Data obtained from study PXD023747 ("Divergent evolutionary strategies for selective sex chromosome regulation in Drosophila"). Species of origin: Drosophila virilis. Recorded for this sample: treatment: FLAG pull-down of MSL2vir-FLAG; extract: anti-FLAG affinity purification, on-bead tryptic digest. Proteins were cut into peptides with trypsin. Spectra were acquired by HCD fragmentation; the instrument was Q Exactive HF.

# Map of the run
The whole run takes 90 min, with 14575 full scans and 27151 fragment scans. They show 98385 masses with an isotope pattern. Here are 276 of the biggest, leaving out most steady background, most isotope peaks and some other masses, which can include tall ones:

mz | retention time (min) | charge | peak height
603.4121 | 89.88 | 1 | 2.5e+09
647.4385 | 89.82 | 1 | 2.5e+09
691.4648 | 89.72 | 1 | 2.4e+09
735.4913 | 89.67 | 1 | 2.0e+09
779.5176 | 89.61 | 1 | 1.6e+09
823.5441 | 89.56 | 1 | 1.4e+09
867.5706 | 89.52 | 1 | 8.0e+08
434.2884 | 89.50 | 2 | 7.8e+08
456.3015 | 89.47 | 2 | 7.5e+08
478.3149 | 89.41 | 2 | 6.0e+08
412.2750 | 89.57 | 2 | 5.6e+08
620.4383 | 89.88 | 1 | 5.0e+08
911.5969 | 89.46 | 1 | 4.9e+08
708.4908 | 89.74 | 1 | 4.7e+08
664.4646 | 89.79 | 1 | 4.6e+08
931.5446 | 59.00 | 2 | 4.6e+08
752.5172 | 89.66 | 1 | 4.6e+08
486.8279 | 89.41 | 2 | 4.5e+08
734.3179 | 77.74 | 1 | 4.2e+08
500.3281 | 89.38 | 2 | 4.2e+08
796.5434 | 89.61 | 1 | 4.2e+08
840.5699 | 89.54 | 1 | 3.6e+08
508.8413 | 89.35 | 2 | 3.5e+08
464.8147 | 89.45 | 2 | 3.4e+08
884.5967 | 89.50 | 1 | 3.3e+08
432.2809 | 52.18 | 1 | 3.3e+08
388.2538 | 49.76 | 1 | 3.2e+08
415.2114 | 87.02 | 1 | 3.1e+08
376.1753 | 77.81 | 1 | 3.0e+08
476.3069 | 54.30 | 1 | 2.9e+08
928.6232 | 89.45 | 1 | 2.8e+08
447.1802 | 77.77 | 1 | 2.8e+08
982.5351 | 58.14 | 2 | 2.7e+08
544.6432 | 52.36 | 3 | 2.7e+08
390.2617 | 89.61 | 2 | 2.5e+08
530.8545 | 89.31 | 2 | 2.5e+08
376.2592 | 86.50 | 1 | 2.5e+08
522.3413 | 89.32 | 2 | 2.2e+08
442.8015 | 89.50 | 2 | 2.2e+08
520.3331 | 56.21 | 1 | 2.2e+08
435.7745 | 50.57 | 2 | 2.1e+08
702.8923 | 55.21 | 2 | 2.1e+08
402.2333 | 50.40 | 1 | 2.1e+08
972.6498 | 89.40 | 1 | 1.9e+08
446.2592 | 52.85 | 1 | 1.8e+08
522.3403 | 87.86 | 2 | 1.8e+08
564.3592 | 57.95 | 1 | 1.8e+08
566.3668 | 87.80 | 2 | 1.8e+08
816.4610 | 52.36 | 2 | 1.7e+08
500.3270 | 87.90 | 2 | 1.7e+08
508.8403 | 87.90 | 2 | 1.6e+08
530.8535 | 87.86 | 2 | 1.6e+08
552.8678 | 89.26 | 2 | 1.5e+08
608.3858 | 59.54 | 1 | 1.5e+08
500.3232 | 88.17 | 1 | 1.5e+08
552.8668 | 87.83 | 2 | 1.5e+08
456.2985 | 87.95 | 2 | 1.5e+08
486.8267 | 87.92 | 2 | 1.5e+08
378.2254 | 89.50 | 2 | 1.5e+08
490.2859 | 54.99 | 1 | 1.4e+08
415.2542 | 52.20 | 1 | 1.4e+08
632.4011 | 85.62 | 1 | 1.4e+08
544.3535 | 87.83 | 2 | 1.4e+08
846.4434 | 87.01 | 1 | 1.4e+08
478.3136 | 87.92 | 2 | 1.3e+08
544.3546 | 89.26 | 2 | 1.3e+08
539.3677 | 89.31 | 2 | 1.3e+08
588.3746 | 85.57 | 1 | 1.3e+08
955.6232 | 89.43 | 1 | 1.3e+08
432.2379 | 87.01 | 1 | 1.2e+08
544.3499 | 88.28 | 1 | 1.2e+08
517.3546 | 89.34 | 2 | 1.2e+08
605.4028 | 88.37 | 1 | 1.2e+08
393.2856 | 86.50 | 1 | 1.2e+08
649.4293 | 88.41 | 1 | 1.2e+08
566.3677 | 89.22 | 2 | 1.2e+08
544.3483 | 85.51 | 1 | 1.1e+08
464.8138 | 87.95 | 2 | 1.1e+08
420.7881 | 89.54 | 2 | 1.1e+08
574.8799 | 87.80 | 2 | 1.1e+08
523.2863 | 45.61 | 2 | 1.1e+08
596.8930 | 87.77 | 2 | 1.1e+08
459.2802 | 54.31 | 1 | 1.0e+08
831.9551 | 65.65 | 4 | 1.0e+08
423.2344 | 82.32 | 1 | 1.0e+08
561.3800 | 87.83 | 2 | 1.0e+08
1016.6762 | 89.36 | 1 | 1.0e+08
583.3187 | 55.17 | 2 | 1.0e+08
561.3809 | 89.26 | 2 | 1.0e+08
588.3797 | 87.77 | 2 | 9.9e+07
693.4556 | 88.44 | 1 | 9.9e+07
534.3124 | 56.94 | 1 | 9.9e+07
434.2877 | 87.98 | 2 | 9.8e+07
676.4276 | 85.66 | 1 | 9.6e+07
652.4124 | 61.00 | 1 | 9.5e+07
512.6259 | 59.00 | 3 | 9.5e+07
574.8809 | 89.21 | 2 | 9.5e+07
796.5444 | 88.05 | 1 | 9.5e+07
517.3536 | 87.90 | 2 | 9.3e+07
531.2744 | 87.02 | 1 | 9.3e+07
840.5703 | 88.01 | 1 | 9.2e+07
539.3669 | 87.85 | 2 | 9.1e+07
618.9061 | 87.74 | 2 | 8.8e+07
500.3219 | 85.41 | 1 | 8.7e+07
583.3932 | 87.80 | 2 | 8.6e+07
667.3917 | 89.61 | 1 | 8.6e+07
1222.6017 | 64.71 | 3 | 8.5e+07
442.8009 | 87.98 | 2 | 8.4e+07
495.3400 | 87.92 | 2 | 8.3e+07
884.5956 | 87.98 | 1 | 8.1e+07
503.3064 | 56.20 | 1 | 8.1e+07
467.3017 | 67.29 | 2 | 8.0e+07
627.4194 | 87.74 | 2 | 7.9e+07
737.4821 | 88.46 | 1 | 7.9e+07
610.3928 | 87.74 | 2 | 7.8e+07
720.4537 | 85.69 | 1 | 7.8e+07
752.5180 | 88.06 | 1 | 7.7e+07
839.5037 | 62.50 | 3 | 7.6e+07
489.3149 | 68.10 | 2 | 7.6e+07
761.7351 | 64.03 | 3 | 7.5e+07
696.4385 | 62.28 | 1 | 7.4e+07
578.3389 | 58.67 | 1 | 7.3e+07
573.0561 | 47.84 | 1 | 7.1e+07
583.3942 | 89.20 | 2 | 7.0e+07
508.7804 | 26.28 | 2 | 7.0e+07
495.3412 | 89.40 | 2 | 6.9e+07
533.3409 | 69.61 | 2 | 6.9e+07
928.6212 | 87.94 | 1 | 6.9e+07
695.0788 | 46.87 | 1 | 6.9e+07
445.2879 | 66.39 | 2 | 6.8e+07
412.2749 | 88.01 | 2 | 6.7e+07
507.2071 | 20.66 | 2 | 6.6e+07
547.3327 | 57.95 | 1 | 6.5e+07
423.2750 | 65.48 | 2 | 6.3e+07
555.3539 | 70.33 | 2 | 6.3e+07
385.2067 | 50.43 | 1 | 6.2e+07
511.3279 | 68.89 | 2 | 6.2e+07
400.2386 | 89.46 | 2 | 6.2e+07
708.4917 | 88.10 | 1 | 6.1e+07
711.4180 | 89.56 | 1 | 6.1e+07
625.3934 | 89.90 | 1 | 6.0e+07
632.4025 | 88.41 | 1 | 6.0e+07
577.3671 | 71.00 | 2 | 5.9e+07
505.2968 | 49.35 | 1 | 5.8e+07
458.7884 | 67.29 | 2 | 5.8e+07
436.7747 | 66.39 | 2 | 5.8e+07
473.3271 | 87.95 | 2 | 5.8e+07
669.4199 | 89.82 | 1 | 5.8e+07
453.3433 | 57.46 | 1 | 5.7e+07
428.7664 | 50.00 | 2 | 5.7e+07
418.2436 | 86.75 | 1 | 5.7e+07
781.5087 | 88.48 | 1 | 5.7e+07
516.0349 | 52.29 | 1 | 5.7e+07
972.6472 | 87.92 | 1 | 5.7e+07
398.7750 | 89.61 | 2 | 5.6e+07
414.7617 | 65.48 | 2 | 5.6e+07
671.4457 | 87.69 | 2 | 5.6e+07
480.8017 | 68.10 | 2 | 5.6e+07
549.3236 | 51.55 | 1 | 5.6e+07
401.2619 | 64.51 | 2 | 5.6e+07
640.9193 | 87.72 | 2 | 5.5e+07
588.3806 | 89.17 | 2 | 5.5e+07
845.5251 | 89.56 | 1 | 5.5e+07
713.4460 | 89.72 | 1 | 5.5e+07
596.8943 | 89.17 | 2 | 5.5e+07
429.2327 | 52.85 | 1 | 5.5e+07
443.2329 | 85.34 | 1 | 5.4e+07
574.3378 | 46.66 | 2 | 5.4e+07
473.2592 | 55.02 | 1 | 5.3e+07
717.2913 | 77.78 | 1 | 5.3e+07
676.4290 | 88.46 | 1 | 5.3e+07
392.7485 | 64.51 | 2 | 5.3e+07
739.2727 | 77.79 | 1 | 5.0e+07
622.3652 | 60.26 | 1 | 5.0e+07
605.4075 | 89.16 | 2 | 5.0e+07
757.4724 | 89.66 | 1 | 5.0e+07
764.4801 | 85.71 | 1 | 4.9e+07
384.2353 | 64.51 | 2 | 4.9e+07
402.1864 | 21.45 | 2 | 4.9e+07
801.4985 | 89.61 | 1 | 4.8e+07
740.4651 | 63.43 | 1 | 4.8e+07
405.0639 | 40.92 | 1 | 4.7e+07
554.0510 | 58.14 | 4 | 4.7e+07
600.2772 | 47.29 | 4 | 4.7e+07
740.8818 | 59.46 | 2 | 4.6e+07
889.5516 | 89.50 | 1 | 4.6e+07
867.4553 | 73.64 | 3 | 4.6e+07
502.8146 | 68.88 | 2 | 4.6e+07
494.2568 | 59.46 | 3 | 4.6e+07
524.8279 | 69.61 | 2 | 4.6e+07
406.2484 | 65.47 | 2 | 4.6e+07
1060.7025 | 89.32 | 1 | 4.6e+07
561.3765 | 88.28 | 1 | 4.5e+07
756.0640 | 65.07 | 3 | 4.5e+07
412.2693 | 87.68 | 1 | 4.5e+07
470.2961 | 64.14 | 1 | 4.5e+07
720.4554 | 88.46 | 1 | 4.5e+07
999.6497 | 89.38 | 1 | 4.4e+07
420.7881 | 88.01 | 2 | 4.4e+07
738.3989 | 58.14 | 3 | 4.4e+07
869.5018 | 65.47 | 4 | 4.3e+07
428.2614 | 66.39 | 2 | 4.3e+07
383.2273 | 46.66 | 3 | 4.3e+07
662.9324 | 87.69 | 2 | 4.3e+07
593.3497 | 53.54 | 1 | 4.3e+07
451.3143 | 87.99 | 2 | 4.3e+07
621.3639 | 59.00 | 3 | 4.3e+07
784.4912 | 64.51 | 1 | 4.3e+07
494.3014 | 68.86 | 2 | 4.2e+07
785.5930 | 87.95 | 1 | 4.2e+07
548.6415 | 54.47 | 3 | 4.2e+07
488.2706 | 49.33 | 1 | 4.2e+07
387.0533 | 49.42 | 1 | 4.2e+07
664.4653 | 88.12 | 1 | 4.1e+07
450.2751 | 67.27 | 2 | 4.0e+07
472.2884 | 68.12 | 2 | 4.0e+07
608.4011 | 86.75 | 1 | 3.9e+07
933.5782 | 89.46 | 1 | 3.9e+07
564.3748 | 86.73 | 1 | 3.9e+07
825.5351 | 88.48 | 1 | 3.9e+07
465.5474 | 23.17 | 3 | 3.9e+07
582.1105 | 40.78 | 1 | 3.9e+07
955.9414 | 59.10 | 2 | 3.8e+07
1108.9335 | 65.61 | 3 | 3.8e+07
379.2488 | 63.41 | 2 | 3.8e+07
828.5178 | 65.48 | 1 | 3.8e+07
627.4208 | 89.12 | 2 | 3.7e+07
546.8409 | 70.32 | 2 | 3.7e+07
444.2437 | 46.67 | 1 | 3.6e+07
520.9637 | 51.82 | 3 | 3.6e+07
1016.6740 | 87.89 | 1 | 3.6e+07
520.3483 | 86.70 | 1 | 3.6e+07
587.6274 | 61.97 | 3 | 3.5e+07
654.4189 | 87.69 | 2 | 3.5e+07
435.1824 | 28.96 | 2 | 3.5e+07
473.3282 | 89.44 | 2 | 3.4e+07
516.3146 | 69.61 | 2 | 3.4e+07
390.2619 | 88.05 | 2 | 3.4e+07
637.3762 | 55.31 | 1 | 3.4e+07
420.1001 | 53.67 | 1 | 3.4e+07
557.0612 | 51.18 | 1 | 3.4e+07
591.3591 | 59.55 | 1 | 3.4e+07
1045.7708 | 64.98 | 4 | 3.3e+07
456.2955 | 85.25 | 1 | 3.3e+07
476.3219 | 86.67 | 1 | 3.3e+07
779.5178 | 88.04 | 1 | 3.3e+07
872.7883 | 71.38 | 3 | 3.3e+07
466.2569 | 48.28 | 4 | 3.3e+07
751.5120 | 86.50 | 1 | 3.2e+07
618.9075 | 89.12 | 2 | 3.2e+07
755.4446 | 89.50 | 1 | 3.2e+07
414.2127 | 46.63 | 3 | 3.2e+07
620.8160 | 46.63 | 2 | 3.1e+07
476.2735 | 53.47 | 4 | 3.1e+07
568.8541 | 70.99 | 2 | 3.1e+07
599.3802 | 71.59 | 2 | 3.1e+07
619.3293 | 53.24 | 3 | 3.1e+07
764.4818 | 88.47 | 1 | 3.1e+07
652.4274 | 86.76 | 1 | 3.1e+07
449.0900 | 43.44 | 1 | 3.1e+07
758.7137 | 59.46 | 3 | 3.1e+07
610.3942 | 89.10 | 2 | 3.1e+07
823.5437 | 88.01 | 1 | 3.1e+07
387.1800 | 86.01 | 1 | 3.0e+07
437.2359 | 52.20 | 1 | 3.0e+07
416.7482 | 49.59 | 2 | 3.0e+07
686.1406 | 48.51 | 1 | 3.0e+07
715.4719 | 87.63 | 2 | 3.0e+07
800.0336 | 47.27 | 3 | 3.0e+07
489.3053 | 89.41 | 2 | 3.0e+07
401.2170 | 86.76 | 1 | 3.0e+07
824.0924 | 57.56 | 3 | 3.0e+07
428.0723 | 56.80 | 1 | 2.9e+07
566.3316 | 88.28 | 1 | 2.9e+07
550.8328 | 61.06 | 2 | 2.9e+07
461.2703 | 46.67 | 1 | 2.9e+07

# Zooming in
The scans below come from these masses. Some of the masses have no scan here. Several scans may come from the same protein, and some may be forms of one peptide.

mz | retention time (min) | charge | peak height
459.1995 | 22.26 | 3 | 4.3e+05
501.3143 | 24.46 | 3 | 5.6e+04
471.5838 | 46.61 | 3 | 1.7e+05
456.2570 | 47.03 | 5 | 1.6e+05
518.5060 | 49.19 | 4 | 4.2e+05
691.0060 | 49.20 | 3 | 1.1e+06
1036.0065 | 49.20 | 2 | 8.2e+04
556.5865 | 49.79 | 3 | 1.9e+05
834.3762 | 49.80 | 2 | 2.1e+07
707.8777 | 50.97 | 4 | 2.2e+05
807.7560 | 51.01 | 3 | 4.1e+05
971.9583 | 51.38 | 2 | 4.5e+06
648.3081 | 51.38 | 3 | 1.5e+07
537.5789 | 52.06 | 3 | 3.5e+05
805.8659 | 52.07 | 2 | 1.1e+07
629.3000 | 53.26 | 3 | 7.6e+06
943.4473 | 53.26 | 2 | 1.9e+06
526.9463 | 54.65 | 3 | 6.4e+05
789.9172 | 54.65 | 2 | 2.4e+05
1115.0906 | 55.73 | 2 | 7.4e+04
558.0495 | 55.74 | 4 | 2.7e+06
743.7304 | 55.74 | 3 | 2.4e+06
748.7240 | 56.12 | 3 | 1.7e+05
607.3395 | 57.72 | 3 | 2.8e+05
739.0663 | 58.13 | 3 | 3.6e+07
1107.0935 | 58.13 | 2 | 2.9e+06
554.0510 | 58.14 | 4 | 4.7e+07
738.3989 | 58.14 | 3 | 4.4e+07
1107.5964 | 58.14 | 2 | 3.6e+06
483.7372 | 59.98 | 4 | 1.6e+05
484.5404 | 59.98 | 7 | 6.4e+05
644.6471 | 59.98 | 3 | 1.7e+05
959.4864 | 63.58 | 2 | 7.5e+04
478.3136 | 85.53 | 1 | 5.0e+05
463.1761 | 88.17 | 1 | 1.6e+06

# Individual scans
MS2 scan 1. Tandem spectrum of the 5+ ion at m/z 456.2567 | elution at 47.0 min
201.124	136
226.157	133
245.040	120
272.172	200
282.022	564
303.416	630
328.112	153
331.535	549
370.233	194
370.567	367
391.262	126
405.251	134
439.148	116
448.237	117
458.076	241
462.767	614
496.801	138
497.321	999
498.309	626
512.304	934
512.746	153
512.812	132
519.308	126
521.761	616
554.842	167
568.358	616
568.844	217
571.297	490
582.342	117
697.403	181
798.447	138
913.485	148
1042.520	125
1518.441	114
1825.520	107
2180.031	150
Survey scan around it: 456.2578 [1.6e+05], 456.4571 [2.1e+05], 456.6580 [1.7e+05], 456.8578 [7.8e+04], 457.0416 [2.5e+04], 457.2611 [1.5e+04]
Explained peaks: y2 +PR (272.172), y4 +PK (497.321), y5 +A (568.358), y6 +E (697.403), y7 +T (798.447), y8 +D (913.485), y9 +E (1042.520), y9++ (521.761), y10++ +V (571.297), b5 (582.342), b7++ +KV (405.251), b8++ +D (462.767), b9++ +V (512.304), b10++ +I (568.844), y8-H2O++ (448.237), KP internal (226.157)
Call: RKPAEKVDVIVEDTEAPKPR (confidence 99%)
From: DNA-(apurinic or apyrimidinic site) endonuclease (Dvir\GJ26268, A0A0Q9VYQ0)

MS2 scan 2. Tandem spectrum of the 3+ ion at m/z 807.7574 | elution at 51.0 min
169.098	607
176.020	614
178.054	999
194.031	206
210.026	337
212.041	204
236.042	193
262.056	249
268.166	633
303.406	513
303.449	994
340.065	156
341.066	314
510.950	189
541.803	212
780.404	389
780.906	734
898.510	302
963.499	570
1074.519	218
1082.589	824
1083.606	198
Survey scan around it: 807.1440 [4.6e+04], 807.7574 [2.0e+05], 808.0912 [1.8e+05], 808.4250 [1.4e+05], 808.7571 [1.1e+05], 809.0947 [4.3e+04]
Explained peaks: y8 (898.510), y10 +PS (1082.589), y10++ (541.803), y18++ (963.499), b2 +PA (169.098), b3 +V (268.166)
Call: PAVVEPTLESQSTPSPTEQPAKK (confidence 60%)
From: Msl-2, isoform A (Dvir\msl-2, B4LSG7), if the peptide is right

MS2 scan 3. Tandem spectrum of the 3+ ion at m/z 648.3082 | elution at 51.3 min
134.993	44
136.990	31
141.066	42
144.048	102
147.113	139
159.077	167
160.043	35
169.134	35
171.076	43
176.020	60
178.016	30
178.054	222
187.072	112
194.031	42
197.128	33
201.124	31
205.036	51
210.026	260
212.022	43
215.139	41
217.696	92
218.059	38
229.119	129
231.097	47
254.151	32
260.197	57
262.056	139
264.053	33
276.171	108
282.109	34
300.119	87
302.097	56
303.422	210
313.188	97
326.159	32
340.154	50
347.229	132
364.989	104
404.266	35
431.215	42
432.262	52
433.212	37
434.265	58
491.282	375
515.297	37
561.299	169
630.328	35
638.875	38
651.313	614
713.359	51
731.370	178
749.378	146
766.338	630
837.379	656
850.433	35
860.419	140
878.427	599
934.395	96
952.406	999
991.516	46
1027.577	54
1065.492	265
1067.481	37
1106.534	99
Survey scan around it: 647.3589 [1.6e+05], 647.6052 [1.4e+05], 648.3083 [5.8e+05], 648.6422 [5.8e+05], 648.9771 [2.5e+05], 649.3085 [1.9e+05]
Explained peaks: y1 +K (147.113), y2 +I (260.197), y3 +S (347.229), y4 +S (434.265), y5 +G (491.282), y6 +C(cam) (651.313), y6++ (326.159), y7 +D (766.338), y8 +A (837.379), y9 +D (952.406), y10 +L (1065.492), b2 +FK (276.171), b4 +GV (432.262), b5 +E (561.299), b7 +ST (749.378), b8 +E (878.427), b9 +L (991.516), b10 +D (1106.534), y9-H2O (934.395), b6-H2O (630.328), b7-H2O (731.370), b8-H2O (860.419), a4 (404.266), a8 (850.433), DA-CO internal (159.077), DA internal (187.072), SI internal (201.124), C(cam)G internal (218.059), VE internal (229.119), TE internal (231.097), DAD internal (302.097), STEL internal (431.215)
Call: FKGVESTELDADC(cam)GSSIK (confidence 99%)
From: Msl-2, isoform A (Dvir\msl-2, B4LSG7)

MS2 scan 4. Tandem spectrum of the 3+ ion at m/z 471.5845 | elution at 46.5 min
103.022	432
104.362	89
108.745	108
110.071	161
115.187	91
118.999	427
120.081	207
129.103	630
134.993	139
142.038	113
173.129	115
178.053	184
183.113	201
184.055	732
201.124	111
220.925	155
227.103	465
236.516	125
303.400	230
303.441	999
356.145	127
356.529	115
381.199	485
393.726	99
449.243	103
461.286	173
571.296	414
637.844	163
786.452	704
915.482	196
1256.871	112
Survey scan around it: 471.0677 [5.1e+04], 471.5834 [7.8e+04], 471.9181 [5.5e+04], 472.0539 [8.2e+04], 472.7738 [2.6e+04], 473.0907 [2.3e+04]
Explained peaks: y4 (461.286), y7 +PEV (786.452), y7++ (393.726), y8 +E (915.482), y10++ +PE (571.296), y10+++ (381.199), b2 +LS (201.124), y8-H2O++ (449.243), b2-H2O (183.113), a2 (173.129), PEE internal (356.145)
Call: LSAPEEPEVTKGR (confidence 90%)
From: DNA-(apurinic or apyrimidinic site) endonuclease (Dvir\GJ26268, A0A0Q9VYQ0)

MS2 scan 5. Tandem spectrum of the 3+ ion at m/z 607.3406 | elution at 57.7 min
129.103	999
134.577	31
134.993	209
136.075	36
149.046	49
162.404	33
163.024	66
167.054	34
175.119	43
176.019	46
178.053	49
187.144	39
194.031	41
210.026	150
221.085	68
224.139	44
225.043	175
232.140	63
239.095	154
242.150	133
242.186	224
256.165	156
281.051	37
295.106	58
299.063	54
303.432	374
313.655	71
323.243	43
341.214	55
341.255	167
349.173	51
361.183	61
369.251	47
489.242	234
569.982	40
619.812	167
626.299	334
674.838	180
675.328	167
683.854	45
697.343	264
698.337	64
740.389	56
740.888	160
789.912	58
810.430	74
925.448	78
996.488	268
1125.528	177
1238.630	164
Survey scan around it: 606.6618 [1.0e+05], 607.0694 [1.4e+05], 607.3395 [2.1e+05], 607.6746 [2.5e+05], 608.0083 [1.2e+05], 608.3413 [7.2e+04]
Explained peaks: y1 +R (175.119), y2 +G (232.140), y3 +E (361.183), y4 +Q (489.242), y5 +H (626.299), y5++ (313.655), y6 +A (697.343), y6++ (349.173), y7 +I (810.430), y8 +D (925.448), y9 +A (996.488), y10 +E (1125.528), y11++ +L (619.812), y13++ +LQ (740.389), y14++ +V (789.912), b2 +LK (242.186), b3 +V (341.255), y12-H2O++ (674.838), y12-NH3++ (675.328), b3-H2O (323.243), LQ internal (242.150)
Call: LKVLQLEADIAHQEGR (confidence 99%)
From: RNA (guanine-9-)-methyltransferase domain-containing protein 1 (Dvir\GJ19902, B4LNI9)

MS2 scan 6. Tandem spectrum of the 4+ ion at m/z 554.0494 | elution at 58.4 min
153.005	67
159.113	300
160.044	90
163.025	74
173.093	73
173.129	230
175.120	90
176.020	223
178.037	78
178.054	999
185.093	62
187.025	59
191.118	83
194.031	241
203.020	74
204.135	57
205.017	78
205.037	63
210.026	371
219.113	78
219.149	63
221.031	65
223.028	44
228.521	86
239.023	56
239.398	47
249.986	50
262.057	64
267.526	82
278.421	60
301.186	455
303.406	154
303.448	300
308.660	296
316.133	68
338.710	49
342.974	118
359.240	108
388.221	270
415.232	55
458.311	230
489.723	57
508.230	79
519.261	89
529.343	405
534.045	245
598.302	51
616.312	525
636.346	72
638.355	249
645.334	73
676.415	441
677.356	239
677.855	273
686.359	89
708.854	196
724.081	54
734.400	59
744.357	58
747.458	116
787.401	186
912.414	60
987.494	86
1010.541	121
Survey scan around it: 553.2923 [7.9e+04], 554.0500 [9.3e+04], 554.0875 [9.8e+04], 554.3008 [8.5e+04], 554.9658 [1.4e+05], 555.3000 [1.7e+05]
Explained peaks: y2 +GK (204.135), y3 +P (301.186), y4 +S (388.221), y5 +M (519.261), y6 +P (616.312), y6++ (308.660), b2 +FA (219.113), b9 (1010.541), b12++ +PYT (686.359), y6-H2O (598.302), b12-H2O++ (677.356), a2 (191.118), PMS internal (316.133), b12-H2O++ isotope (677.855)
Call: FAIKPQSTHPYTLIPMSPGK (confidence 90%)
From: Msl-2, isoform A (Dvir\msl-2, B4LSG7)

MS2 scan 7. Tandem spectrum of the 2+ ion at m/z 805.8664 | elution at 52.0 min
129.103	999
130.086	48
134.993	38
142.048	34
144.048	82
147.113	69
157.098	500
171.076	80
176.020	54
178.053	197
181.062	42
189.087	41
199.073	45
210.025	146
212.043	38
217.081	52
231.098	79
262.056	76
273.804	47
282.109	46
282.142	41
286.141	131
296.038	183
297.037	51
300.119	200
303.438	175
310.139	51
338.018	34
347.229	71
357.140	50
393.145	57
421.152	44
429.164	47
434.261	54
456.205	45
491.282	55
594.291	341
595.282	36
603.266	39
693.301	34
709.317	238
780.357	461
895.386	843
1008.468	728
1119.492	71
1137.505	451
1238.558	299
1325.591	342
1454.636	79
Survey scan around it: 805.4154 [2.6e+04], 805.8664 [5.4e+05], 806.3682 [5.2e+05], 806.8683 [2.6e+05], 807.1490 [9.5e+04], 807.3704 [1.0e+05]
Against scan 3, this peptide measures about 332.18 Da lighter. The peaks in common include that scan's y1, y3, y4 and y5.
Explained peaks: y1 +K (147.113), y3 +SI (347.229), y4 +S (434.261), y5 +G (491.282), y6 +C (594.291), y7 +D (709.317), y8 +A (780.357), y9 +D (895.386), y10 +L (1008.468), y11 +E (1137.505), y12 +T (1238.558), y13 +S (1325.591), y14 +E (1454.636), b2 +GV (157.098), b3 +E (286.141), b6 +STE (603.266), y1-NH3 (130.086), y11-H2O (1119.492), b5-H2O (456.205), a2 (129.103), ST-H2O internal (171.076), ST internal (189.087), ES-H2O internal (199.073), ES internal (217.081), TE internal (231.098)
Call: GVESTELDADCGSSIK (confidence 99%)
From: Msl-2, isoform A (Dvir\msl-2, B4LSG7)

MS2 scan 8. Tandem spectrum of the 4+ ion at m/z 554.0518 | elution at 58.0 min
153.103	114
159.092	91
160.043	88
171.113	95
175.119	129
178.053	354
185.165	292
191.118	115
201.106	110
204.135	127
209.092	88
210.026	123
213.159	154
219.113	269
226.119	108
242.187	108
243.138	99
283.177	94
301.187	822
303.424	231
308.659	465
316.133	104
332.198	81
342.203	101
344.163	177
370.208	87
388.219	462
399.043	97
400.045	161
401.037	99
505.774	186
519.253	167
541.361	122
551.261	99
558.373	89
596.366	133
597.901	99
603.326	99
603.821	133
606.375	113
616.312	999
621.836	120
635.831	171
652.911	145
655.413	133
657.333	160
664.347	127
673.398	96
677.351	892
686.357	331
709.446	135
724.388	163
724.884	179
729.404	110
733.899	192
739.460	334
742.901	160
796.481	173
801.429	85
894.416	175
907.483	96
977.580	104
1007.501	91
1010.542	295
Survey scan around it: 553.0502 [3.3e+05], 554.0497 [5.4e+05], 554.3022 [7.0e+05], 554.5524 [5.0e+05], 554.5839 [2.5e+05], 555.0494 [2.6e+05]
The same precursor as scan 6 and at about the same time. Recurring here: scan 6's b9, b12++, y2, y3, y4, y5, y6 and y6++.
Explained peaks: y2 +GK (204.135), y3 +P (301.187), y4 +S (388.219), y5 +M (519.253), y6 +P (616.312), y6++ (308.659), y7 +I (729.404), b2 +FA (219.113), b3 +I (332.198), b9 (1010.542), b9++ (505.774), b11++ +PY (635.831), b12++ +T (686.357), b13++ +L (742.901), y3-H2O (283.177), y4-H2O (370.208), b2-H2O (201.106), b12-H2O++ (677.351), b13-H2O++ (733.899), a2 (191.118), PQ internal (226.119), IK internal (242.187), PMS internal (316.133), PQSTH internal (551.261)
Call: FAIKPQSTHPYTLIPMSPGK (confidence 99%)
From: Msl-2, isoform A (Dvir\msl-2, B4LSG7)

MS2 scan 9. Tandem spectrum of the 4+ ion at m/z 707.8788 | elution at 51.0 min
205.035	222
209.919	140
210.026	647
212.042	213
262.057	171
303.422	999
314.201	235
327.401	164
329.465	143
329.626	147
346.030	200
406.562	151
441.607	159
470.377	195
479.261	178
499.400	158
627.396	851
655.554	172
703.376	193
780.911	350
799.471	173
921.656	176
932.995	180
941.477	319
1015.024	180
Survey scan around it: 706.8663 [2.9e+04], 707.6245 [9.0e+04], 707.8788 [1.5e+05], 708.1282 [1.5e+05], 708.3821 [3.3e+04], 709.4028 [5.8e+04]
Explained peaks: y5 (627.396), y5++ (314.201), y7 +AT (799.471), b4 (479.261), b16++ (941.477), p-NH3++++ (703.376)
Call: IDHLLKYENNRPESTAFATPQKVR picked at isotope +1 (confidence 60%)
From: RNA (guanine-9-)-methyltransferase domain-containing protein 1 (Dvir\GJ19902, B4LNI9), if the peptide is right

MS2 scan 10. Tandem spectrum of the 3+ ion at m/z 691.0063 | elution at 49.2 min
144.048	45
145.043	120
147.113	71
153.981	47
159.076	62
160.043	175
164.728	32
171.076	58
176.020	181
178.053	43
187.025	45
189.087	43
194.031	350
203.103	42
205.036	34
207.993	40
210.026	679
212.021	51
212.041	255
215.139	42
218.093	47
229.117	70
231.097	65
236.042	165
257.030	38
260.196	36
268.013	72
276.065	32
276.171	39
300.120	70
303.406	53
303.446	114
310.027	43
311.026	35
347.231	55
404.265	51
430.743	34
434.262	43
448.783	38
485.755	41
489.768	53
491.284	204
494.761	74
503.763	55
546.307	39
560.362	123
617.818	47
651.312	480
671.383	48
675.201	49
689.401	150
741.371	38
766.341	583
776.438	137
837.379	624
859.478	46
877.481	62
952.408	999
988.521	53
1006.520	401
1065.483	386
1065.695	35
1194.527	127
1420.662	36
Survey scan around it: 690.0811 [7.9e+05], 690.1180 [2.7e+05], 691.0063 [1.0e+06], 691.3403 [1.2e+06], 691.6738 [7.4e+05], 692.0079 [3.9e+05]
Compared with scan 3, the neutral mass is about 128.09 Da heavier. Recurring here: that scan's y3, y4, y5, y6, y7, y8, y9 and y10. Shifted by that mass: that scan's b2 to 404.265 (b3 here), b4 to 560.362 (b5 here), b5 to 689.401 (b6 here), b7 to 877.481 (b8 here), b8 to 1006.520 (b9 here).
Explained peaks: y1 +K (147.113), y2 +I (260.196), y3 +S (347.231), y4 +S (434.262), y5 +G (491.284), y6 +C(cam) (651.312), y7 +D (766.341), y8 +A (837.379), y9 +D (952.408), y10 +L (1065.483), y11 +E (1194.527), b2 +KF (276.171), b3 +K (404.265), b5 +GV (560.362), b6 +E (689.401), b7 +S (776.438), b8 +T (877.481), b9 +E (1006.520), b9++ (503.763), b11++ +LD (617.818), b6-H2O (671.383), b8-H2O (859.478), b9-H2O (988.521), b9-H2O++ (494.761), ST-H2O internal (171.076), ST internal (189.087), TE-CO internal (203.103), VE internal (229.117), TE internal (231.097), DC(cam) internal (276.065)
Call: KFKGVESTELDADC(cam)GSSIK (confidence 99%)
From: Msl-2, isoform A (Dvir\msl-2, B4LSG7)

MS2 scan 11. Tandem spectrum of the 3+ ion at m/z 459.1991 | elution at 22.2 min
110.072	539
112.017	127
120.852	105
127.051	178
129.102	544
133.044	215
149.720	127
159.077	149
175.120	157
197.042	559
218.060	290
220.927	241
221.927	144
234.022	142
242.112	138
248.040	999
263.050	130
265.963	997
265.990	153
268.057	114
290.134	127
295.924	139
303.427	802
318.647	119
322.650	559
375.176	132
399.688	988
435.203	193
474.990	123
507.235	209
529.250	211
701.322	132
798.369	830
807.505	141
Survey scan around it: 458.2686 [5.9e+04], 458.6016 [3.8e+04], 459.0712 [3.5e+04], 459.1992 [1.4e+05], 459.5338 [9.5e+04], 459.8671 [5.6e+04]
Explained peaks: y1 +R (175.120), y4 +ATC(cam) (507.235), y5++ +H (322.650), y6 +G (701.322), y7 +P (798.369), y7++ (399.688), y8++ +A (435.203), y10++ +TS (529.250), b2 +C(cam)G (218.060), a1 (133.044), GT internal (159.077), TTS internal (290.134), imm H (110.072)
Call: C(cam)GTTSAPGHATC(cam)R (confidence 75%)

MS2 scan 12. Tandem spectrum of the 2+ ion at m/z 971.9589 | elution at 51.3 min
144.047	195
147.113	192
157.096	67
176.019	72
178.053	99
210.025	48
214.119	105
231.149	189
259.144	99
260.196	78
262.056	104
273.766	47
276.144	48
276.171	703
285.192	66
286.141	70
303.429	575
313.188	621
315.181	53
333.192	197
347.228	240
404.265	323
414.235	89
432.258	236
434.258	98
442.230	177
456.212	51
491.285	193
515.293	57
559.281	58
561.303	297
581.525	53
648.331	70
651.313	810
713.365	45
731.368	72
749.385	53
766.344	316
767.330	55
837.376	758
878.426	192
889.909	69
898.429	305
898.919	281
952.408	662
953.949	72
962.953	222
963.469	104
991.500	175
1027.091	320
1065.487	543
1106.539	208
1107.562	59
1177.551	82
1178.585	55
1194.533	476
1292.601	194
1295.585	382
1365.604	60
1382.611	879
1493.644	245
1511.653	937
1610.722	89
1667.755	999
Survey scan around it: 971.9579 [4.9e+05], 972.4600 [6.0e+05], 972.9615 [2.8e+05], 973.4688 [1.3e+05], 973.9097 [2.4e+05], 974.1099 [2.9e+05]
The same neutral mass as scan 3, in a different charge state and at about the same time. Recurring here: that scan's y3, y4, y5, y6, y7, y8, y9 and y10.
Explained peaks: y1 +K (147.113), y2 +I (260.196), y3 +S (347.228), y4 +S (434.258), y5 +G (491.285), y6 +C(cam) (651.313), y7 +D (766.344), y8 +A (837.376), y9 +D (952.408), y10 +L (1065.487), y11 +E (1194.533), y12 +T (1295.585), y13 +S (1382.611), y14 +E (1511.653), y15 +V (1610.722), y16 +G (1667.755), y17++ +K (898.429), b2 +FK (276.171), b3 +G (333.192), b4 +V (432.258), b5 +E (561.303), b6 +S (648.331), b7 +T (749.385), b8 +E (878.426), b9 +L (991.500), b10 +D (1106.539), b12 +AD (1292.601), b17++ (898.919), y13-NH3 (1365.604), y14-H2O (1493.644), b2-NH3 (259.144), b3-H2O (315.181), b7-H2O (731.368), b17-H2O++ (889.909), a4 (404.265), p-H2O++ (962.953), GV internal (157.096), KGV internal (285.192), GVE internal (286.141), KGVE internal (414.235)
Call: FKGVESTELDADC(cam)GSSIK (confidence 99%)
From: Msl-2, isoform A (Dvir\msl-2, B4LSG7)

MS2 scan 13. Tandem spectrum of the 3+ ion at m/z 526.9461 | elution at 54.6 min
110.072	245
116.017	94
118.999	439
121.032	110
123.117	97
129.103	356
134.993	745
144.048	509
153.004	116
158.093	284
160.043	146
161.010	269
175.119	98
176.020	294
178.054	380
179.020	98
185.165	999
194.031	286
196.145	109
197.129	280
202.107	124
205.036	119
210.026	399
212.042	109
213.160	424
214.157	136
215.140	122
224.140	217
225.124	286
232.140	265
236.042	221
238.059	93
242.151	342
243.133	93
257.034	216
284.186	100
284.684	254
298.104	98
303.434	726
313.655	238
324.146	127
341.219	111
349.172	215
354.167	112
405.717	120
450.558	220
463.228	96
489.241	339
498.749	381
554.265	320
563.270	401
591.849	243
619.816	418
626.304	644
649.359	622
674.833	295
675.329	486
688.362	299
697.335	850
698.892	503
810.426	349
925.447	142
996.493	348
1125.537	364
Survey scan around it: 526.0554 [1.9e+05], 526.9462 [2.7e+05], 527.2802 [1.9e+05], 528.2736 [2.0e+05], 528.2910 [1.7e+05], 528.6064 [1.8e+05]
Compared with scan 5, this peptide measures about 241.18 Da lighter. Shared peaks include that scan's y5++, y6, y6++, y7, y8, y9, y10 and y11++.
Explained peaks: y1 +R (175.119), y2 +G (232.140), y4 +QE (489.241), y5 +H (626.304), y5++ (313.655), y6 +A (697.335), y6++ (349.172), y7 +I (810.426), y7++ (405.717), y8 +D (925.447), y8++ (463.228), y9 +A (996.493), y9++ (498.749), y10 +E (1125.537), y10++ (563.270), y11++ +L (619.816), b2 +VL (213.160), b3 +Q (341.219), y1-NH3 (158.093), y10-H2O++ (554.265), y12-H2O++ (674.833), y12-NH3++ (675.329), a2 (185.165), LQ-CO internal (214.157), LE-CO internal (215.140), LE-H2O internal (225.124), LQ internal (242.151), LE internal (243.133), imm H (110.072)
Call: VLQLEADIAHQEGR (confidence 99%)
From: RNA (guanine-9-)-methyltransferase domain-containing protein 1 (Dvir\GJ19902, B4LNI9)

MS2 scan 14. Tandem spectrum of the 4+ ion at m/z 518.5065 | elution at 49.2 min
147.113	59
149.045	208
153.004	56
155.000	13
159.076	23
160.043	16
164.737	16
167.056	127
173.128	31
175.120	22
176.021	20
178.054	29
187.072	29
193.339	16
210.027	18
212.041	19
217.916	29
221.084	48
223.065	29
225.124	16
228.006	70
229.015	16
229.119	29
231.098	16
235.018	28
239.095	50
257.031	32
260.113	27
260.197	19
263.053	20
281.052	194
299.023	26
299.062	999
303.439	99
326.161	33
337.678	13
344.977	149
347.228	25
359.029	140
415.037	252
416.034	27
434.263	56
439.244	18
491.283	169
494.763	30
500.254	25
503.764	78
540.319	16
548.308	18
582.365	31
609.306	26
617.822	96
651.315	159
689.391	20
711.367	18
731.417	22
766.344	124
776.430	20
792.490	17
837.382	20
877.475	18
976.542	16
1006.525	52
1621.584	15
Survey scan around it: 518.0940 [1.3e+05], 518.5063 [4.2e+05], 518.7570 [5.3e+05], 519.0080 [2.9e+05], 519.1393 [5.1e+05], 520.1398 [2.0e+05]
Same neutral mass as scan 10, in a different charge state and at about the same time. Recurring here: that scan's y1, y2, y3, y4, y5, y6, y7 and y8.
Explained peaks: y1 +K (147.113), y2 +I (260.197), y3 +S (347.228), y4 +S (434.263), y5 +G (491.283), y6 +C(cam) (651.315), y6++ (326.161), y7 +D (766.344), y8 +A (837.382), b6 (689.391), b7 +S (776.430), b8 +T (877.475), b8++ (439.244), b9 +E (1006.525), b9++ (503.764), b11++ +LD (617.822), b9-H2O++ (494.763), b11-NH3++ (609.306)
Call: KFKGVESTELDADC(cam)GSSIK (confidence 99%)
From: Msl-2, isoform A (Dvir\msl-2, B4LSG7)

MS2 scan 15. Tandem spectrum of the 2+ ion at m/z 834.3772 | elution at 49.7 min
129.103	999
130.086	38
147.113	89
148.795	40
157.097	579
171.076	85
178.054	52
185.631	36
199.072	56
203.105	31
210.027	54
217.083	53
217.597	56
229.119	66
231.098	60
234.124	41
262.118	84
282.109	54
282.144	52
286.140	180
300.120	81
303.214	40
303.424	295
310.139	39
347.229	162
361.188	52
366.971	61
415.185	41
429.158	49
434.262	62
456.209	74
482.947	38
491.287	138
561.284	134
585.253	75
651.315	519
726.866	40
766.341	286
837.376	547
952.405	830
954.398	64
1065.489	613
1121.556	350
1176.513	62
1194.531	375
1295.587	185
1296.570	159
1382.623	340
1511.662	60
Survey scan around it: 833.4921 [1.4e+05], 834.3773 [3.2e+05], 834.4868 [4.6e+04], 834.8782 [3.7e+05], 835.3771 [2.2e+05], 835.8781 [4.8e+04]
Against scan 7, the neutral mass is about 57.02 Da heavier. Recurring here: that scan's b2, b3, y1, y3, y4 and y5. Moved by the same mass: scan 7's y6 to 651.315, y7 to 766.341, y8 to 837.376, y9 to 952.405, y10 to 1065.489.
Explained peaks: y1 +K (147.113), y3 +SI (347.229), y4 +S (434.262), y5 +G (491.287), y6 +C(cam) (651.315), y7 +D (766.341), y8 +A (837.376), y9 +D (952.405), y10 +L (1065.489), y11 +E (1194.531), y12 +T (1295.587), y13 +S (1382.623), y14 +E (1511.662), b2 +GV (157.097), b3 +E (286.140), y1-NH3 (130.086), y11-H2O (1176.513), b5-H2O (456.209), b6-H2O (585.253), a2 (129.103), ES-H2O internal (199.072), TE-CO internal (203.105), ES internal (217.083), VE internal (229.119), TE internal (231.098), LDAD internal (415.185)
Call: GVESTELDADC(cam)GSSIK (confidence 99%)
From: Msl-2, isoform A (Dvir\msl-2, B4LSG7)

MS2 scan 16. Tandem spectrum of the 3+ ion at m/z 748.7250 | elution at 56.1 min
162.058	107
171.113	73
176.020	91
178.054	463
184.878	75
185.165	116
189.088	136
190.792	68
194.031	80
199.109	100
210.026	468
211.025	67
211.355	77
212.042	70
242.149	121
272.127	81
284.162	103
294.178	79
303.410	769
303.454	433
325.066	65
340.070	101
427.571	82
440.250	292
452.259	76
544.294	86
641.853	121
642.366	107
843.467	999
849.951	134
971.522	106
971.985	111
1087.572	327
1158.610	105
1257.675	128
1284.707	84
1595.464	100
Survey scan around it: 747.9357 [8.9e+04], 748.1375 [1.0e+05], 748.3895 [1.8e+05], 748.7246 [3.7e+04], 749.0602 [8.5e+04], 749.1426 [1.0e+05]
Explained peaks: y10 (1087.572), y10++ (544.294), y11 +A (1158.610), y12 +V (1257.675), y17++ (849.951), b2 +TS (189.088), b3-H2O (284.162)
Call: TSLNEEAAVAVAPTKEADSIAR picked at isotope +1 (confidence 55%)
From: DNA-(apurinic or apyrimidinic site) endonuclease (Dvir\GJ26268, A0A0Q9VYQ0), if the peptide is right

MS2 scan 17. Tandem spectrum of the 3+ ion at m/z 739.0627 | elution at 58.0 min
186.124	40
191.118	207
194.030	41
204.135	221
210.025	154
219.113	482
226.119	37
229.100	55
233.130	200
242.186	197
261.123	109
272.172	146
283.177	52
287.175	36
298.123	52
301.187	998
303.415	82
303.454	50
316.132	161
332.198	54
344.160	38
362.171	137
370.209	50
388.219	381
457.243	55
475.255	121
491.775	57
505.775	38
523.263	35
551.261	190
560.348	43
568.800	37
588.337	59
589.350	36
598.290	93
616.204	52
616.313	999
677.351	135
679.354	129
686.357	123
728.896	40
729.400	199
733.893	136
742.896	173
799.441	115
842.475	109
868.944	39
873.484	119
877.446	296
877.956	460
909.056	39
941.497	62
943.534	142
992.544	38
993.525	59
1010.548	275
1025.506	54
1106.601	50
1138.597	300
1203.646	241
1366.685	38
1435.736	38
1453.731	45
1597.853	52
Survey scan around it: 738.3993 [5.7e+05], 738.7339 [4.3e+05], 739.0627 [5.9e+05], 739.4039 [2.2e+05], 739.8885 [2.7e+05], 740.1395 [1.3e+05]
Explained peaks: y2 +GK (204.135), y3 +P (301.187), y4 +S (388.219), y6 +PM (616.313), y7 +I (729.400), y8 +L (842.475), y9 +T (943.534), y10 +Y (1106.601), y11 +P (1203.646), y16++ (877.446), y17++ +K (941.497), b2 +FA (219.113), b3 +I (332.198), b8 (873.484), b9 +H (1010.548), b9++ (505.775), b12++ +PYT (686.357), b13++ +L (742.896), b14++ +I (799.441), y2-H2O (186.124), y3-H2O (283.177), y4-H2O (370.209), y16-NH3++ (868.944), b9-NH3 (993.525), b12-H2O++ (677.351), b13-H2O++ (733.893), a2 (191.118), PQ internal (226.119), PM internal (229.100), PY-CO internal (233.130), IK internal (242.186), PY internal (261.123), PMS-H2O internal (298.123), PMS internal (316.132), PYT-H2O internal (344.160), PYT internal (362.171), PYTL internal (475.255), PQSTH internal (551.261), PYTLI internal (588.337)
Call: FAIKPQSTHPYTLIPMSPGK picked at isotope +2 (confidence 90%)
From: Msl-2, isoform A (Dvir\msl-2, B4LSG7)

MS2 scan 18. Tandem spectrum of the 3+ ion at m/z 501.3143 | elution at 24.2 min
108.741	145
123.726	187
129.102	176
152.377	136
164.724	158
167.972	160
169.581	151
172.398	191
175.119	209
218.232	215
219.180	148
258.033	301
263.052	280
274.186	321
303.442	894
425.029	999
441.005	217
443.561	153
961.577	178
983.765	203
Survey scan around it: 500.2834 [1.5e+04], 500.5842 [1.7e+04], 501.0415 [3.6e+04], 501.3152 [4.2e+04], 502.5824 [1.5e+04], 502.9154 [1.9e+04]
Explained peaks: nothing assigned
Call: unknown

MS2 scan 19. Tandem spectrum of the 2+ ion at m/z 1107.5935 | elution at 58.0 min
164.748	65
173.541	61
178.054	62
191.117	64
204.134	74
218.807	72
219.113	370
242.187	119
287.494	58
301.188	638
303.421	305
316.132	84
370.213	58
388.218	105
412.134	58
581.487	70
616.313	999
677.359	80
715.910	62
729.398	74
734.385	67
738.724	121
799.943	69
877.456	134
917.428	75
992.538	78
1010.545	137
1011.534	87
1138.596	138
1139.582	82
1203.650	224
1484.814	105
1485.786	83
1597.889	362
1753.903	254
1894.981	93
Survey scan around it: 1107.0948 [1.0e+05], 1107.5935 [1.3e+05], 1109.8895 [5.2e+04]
Explained peaks: y2 +GK (204.134), y3 +P (301.188), y4 +S (388.218), y6 +PM (616.313), y7 +I (729.398), y11 (1203.650), y16 (1753.903), y16++ (877.456), b2 +FA (219.113), b9 (1010.545), b13 (1484.814), b14 +I (1597.889), y4-H2O (370.213), b9-H2O (992.538), b12-H2O++ (677.359), b13-NH3++ (734.385), b17-H2O (1894.981), a2 (191.117), IK internal (242.187), PMS internal (316.132)
Call: FAIKPQSTHPYTLIPMSPGK picked at isotope +1 (confidence 90%)
From: Msl-2, isoform A (Dvir\msl-2, B4LSG7)

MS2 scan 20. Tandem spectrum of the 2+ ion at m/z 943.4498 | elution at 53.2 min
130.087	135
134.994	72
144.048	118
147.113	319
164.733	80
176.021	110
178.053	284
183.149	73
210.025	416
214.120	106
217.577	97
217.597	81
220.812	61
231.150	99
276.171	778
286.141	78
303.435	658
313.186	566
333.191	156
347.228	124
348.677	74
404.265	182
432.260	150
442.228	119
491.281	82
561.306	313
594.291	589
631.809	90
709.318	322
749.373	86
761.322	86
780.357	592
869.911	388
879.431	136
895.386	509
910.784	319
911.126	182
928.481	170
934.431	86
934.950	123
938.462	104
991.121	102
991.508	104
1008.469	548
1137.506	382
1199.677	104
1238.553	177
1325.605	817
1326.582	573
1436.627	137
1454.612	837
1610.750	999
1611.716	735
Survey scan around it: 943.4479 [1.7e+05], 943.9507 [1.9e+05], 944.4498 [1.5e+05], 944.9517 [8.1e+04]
Relative to scan 3, this peptide measures about 57.02 Da lighter. Recurring here: scan 3's b2, b4, b5, b7, b9, y1, y3 and y5. Shifted by that mass: that scan's y6 to 594.291, y7 to 709.318, y8 to 780.357, y9 to 895.386, y10 to 1008.469.
Explained peaks: y1 +K (147.113), y3 +SI (347.228), y5 +GS (491.281), y6 +C (594.291), y7 +D (709.318), y8 +A (780.357), y9 +D (895.386), y10 +L (1008.469), y11 +E (1137.506), y12 +T (1238.553), y13 +S (1325.605), y14 +E (1454.612), y17++ +KGV (869.911), b2 +FK (276.171), b3 +G (333.191), b4 +V (432.260), b5 +E (561.306), b7 +ST (749.373), b9 +EL (991.508), y1-NH3 (130.087), y14-H2O (1436.627), b15-H2O++ (761.322), a4 (404.265), p-H2O++ (934.431), GVE internal (286.141)
Call: FKGVESTELDADCGSSIK (confidence 99%)
From: Msl-2, isoform A (Dvir\msl-2, B4LSG7)

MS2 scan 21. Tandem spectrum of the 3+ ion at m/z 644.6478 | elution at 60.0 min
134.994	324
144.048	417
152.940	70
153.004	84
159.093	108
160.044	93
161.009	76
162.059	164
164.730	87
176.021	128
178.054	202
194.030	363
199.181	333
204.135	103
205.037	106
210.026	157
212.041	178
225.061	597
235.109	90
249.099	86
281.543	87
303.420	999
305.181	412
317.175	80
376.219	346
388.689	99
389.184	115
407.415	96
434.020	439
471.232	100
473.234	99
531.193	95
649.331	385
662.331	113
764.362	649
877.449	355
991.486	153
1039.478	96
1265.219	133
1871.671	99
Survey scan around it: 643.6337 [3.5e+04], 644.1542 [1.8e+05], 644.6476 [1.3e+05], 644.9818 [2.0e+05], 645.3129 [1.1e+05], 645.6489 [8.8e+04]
Explained peaks: y2 +GK (204.135), y3 +T (305.181), y4 +A (376.219), y6 +SW (649.331), y7 +D (764.362), y8 +L (877.449), y9 +N (991.486), b8++ (471.232), b2-NH3 (249.099), b6-NH3 (662.331), b7-H2O++ (388.689), b7-NH3++ (389.184), imm W (159.093)
Call: QHKDGLDFNLDSWATGK (confidence 90%)
From: RNA (guanine-9-)-methyltransferase domain-containing protein 1 (Dvir\GJ19902, B4LNI9)

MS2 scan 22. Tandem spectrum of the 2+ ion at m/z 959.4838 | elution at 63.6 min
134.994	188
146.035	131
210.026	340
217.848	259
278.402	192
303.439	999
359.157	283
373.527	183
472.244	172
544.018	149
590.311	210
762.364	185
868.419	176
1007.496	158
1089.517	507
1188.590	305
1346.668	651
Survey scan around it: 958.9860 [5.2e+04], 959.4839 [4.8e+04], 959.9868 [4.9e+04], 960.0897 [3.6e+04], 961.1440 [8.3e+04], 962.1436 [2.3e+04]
Explained peaks: y6 (590.311), y8 +GD (762.364), y12 (1089.517), y13 +V (1188.590), y15 +SA (1346.668), b4 (359.157), b5 +L (472.244)
Call: SAAELVSAVNAAAGDSLGADK picked at isotope +1 (confidence 90%)
From: Msl-2, isoform A (Dvir\msl-2, B4LSG7)

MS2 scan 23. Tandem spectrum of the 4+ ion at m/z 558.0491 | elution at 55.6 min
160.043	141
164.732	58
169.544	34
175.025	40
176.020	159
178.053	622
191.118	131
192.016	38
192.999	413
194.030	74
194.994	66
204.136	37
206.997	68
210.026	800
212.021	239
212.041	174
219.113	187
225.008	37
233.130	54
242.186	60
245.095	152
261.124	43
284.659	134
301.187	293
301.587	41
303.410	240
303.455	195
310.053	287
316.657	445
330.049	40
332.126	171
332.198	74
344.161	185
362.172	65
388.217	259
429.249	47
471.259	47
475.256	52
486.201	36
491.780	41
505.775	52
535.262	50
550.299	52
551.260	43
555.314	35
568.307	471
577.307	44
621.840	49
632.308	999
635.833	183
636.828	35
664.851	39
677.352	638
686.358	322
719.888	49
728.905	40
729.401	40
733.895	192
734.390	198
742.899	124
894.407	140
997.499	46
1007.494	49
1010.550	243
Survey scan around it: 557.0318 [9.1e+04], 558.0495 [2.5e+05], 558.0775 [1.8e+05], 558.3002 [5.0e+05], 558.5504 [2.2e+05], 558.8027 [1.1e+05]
Relative to scan 8, the neutral mass is about 15.99 Da heavier. The peaks in common include scan 8's b9, b9++, b11++, b12++, b13++, y2, y3 and y4. Moved by the same mass, divided by the ion's charge: that scan's y6 to 632.308, y6++ to 316.657.
Explained peaks: y2 +GK (204.136), y3 +P (301.187), y4 +S (388.217), y6 +PM(ox) (632.308), y6++ (316.657), b2 +FA (219.113), b3 +I (332.198), b9 (1010.550), b9++ (505.775), b11++ +PY (635.833), b12++ +T (686.358), b13++ +L (742.899), y6-CH4SO (568.307), y6-CH4SO++ (284.659), y9-H2O++ (471.259), b12-H2O++ (677.352), b13-H2O++ (733.895), b13-NH3++ (734.390), a2 (191.118), PY-CO internal (233.130), IK internal (242.186), PM(ox) internal (245.095), PY internal (261.124), PM(ox)S internal (332.126), PYT-H2O internal (344.161), PYT internal (362.172), PYTL internal (475.256), PM(ox)SPG internal (486.201), PQSTH internal (551.260)
Call: FAIKPQSTHPYTLIPM(ox)SPGK (confidence 99%)
From: Msl-2, isoform A (Dvir\msl-2, B4LSG7)

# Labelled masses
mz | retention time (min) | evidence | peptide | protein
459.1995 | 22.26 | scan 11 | C(cam)GTTSAPGHATC(cam)R (uncertain) | -
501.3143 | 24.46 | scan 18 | unknown | -
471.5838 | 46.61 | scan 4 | LSAPEEPEVTKGR | DNA-(apurinic or apyrimidinic site) endonuclease (A0A0Q9VYQ0)
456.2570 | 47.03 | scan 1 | RKPAEKVDVIVEDTEAPKPR | DNA-(apurinic or apyrimidinic site) endonuclease (A0A0Q9VYQ0)
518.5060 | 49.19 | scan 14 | KFKGVESTELDADC(cam)GSSIK | Dvir\msl-2
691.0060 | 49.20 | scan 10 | KFKGVESTELDADC(cam)GSSIK | Dvir\msl-2
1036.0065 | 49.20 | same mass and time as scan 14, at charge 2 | KFKGVESTELDADC(cam)GSSIK | Dvir\msl-2
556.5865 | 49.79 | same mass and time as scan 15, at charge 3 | GVESTELDADC(cam)GSSIK | Dvir\msl-2
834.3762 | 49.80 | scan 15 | GVESTELDADC(cam)GSSIK | Dvir\msl-2
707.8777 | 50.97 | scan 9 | IDHLLKYENNRPESTAFATPQKVR picked at isotope +1 (uncertain) | RNA (guanine-9-)-methyltransferase domain-containing protein 1 (B4LNI9), if the peptide is right
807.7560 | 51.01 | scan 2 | PAVVEPTLESQSTPSPTEQPAKK (uncertain) | Dvir\msl-2, if the peptide is right
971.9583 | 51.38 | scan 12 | FKGVESTELDADC(cam)GSSIK | Dvir\msl-2
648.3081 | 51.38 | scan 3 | FKGVESTELDADC(cam)GSSIK | Dvir\msl-2
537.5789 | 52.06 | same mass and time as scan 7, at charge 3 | GVESTELDADCGSSIK | Dvir\msl-2
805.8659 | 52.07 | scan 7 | GVESTELDADCGSSIK | Dvir\msl-2
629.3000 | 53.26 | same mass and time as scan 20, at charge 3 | FKGVESTELDADCGSSIK | Dvir\msl-2
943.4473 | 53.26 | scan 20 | FKGVESTELDADCGSSIK | Dvir\msl-2
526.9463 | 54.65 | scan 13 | VLQLEADIAHQEGR | RNA (guanine-9-)-methyltransferase domain-containing protein 1 (B4LNI9)
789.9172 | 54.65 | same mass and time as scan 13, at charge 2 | VLQLEADIAHQEGR | RNA (guanine-9-)-methyltransferase domain-containing protein 1 (B4LNI9)
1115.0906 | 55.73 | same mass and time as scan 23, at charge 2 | FAIKPQSTHPYTLIPM(ox)SPGK | Dvir\msl-2
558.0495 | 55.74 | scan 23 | FAIKPQSTHPYTLIPM(ox)SPGK | Dvir\msl-2
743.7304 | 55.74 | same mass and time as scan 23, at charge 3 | FAIKPQSTHPYTLIPM(ox)SPGK | Dvir\msl-2
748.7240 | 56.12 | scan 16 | TSLNEEAAVAVAPTKEADSIAR picked at isotope +1 (uncertain) | DNA-(apurinic or apyrimidinic site) endonuclease (A0A0Q9VYQ0), if the peptide is right
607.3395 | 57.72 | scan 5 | LKVLQLEADIAHQEGR | RNA (guanine-9-)-methyltransferase domain-containing protein 1 (B4LNI9)
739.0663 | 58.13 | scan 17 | FAIKPQSTHPYTLIPMSPGK picked at isotope +2 | Dvir\msl-2
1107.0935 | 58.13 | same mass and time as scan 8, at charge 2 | FAIKPQSTHPYTLIPMSPGK | Dvir\msl-2
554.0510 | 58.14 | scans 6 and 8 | FAIKPQSTHPYTLIPMSPGK | Dvir\msl-2
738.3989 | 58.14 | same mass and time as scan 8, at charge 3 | FAIKPQSTHPYTLIPMSPGK | Dvir\msl-2
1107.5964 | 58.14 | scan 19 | FAIKPQSTHPYTLIPMSPGK picked at isotope +1 | Dvir\msl-2
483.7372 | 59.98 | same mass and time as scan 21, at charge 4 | QHKDGLDFNLDSWATGK | RNA (guanine-9-)-methyltransferase domain-containing protein 1 (B4LNI9)
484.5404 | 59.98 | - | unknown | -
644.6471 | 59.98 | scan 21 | QHKDGLDFNLDSWATGK | RNA (guanine-9-)-methyltransferase domain-containing protein 1 (B4LNI9)
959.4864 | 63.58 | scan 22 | SAAELVSAVNAAAGDSLGADK picked at isotope +1 | Dvir\msl-2
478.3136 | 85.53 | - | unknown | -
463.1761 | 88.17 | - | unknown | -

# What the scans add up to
- Scans 1 and 4: 2 peptides of DNA-(apurinic or apyrimidinic site) endonuclease (Dvir\GJ26268, A0A0Q9VYQ0). These scans cover residues 82-101 and 129-141 of its 638 residues. Scan 16 may belong here too.
- Scans 3, 6, 7, 8, 10, 12, 14, 15, 17, 19, 20, 22 and 23: 5 peptides of Msl-2, isoform A (Dvir\msl-2, B4LSG7). These scans cover residues 706-745 and 785-804 of its 812 residues. Scan 2 may belong here too.
- Scans 5, 13 and 21: 3 peptides of RNA (guanine-9-)-methyltransferase domain-containing protein 1 (Dvir\GJ19902, B4LNI9). These scans cover residues 79-94 and 427-443 of its 455 residues. Scan 9 may belong here too.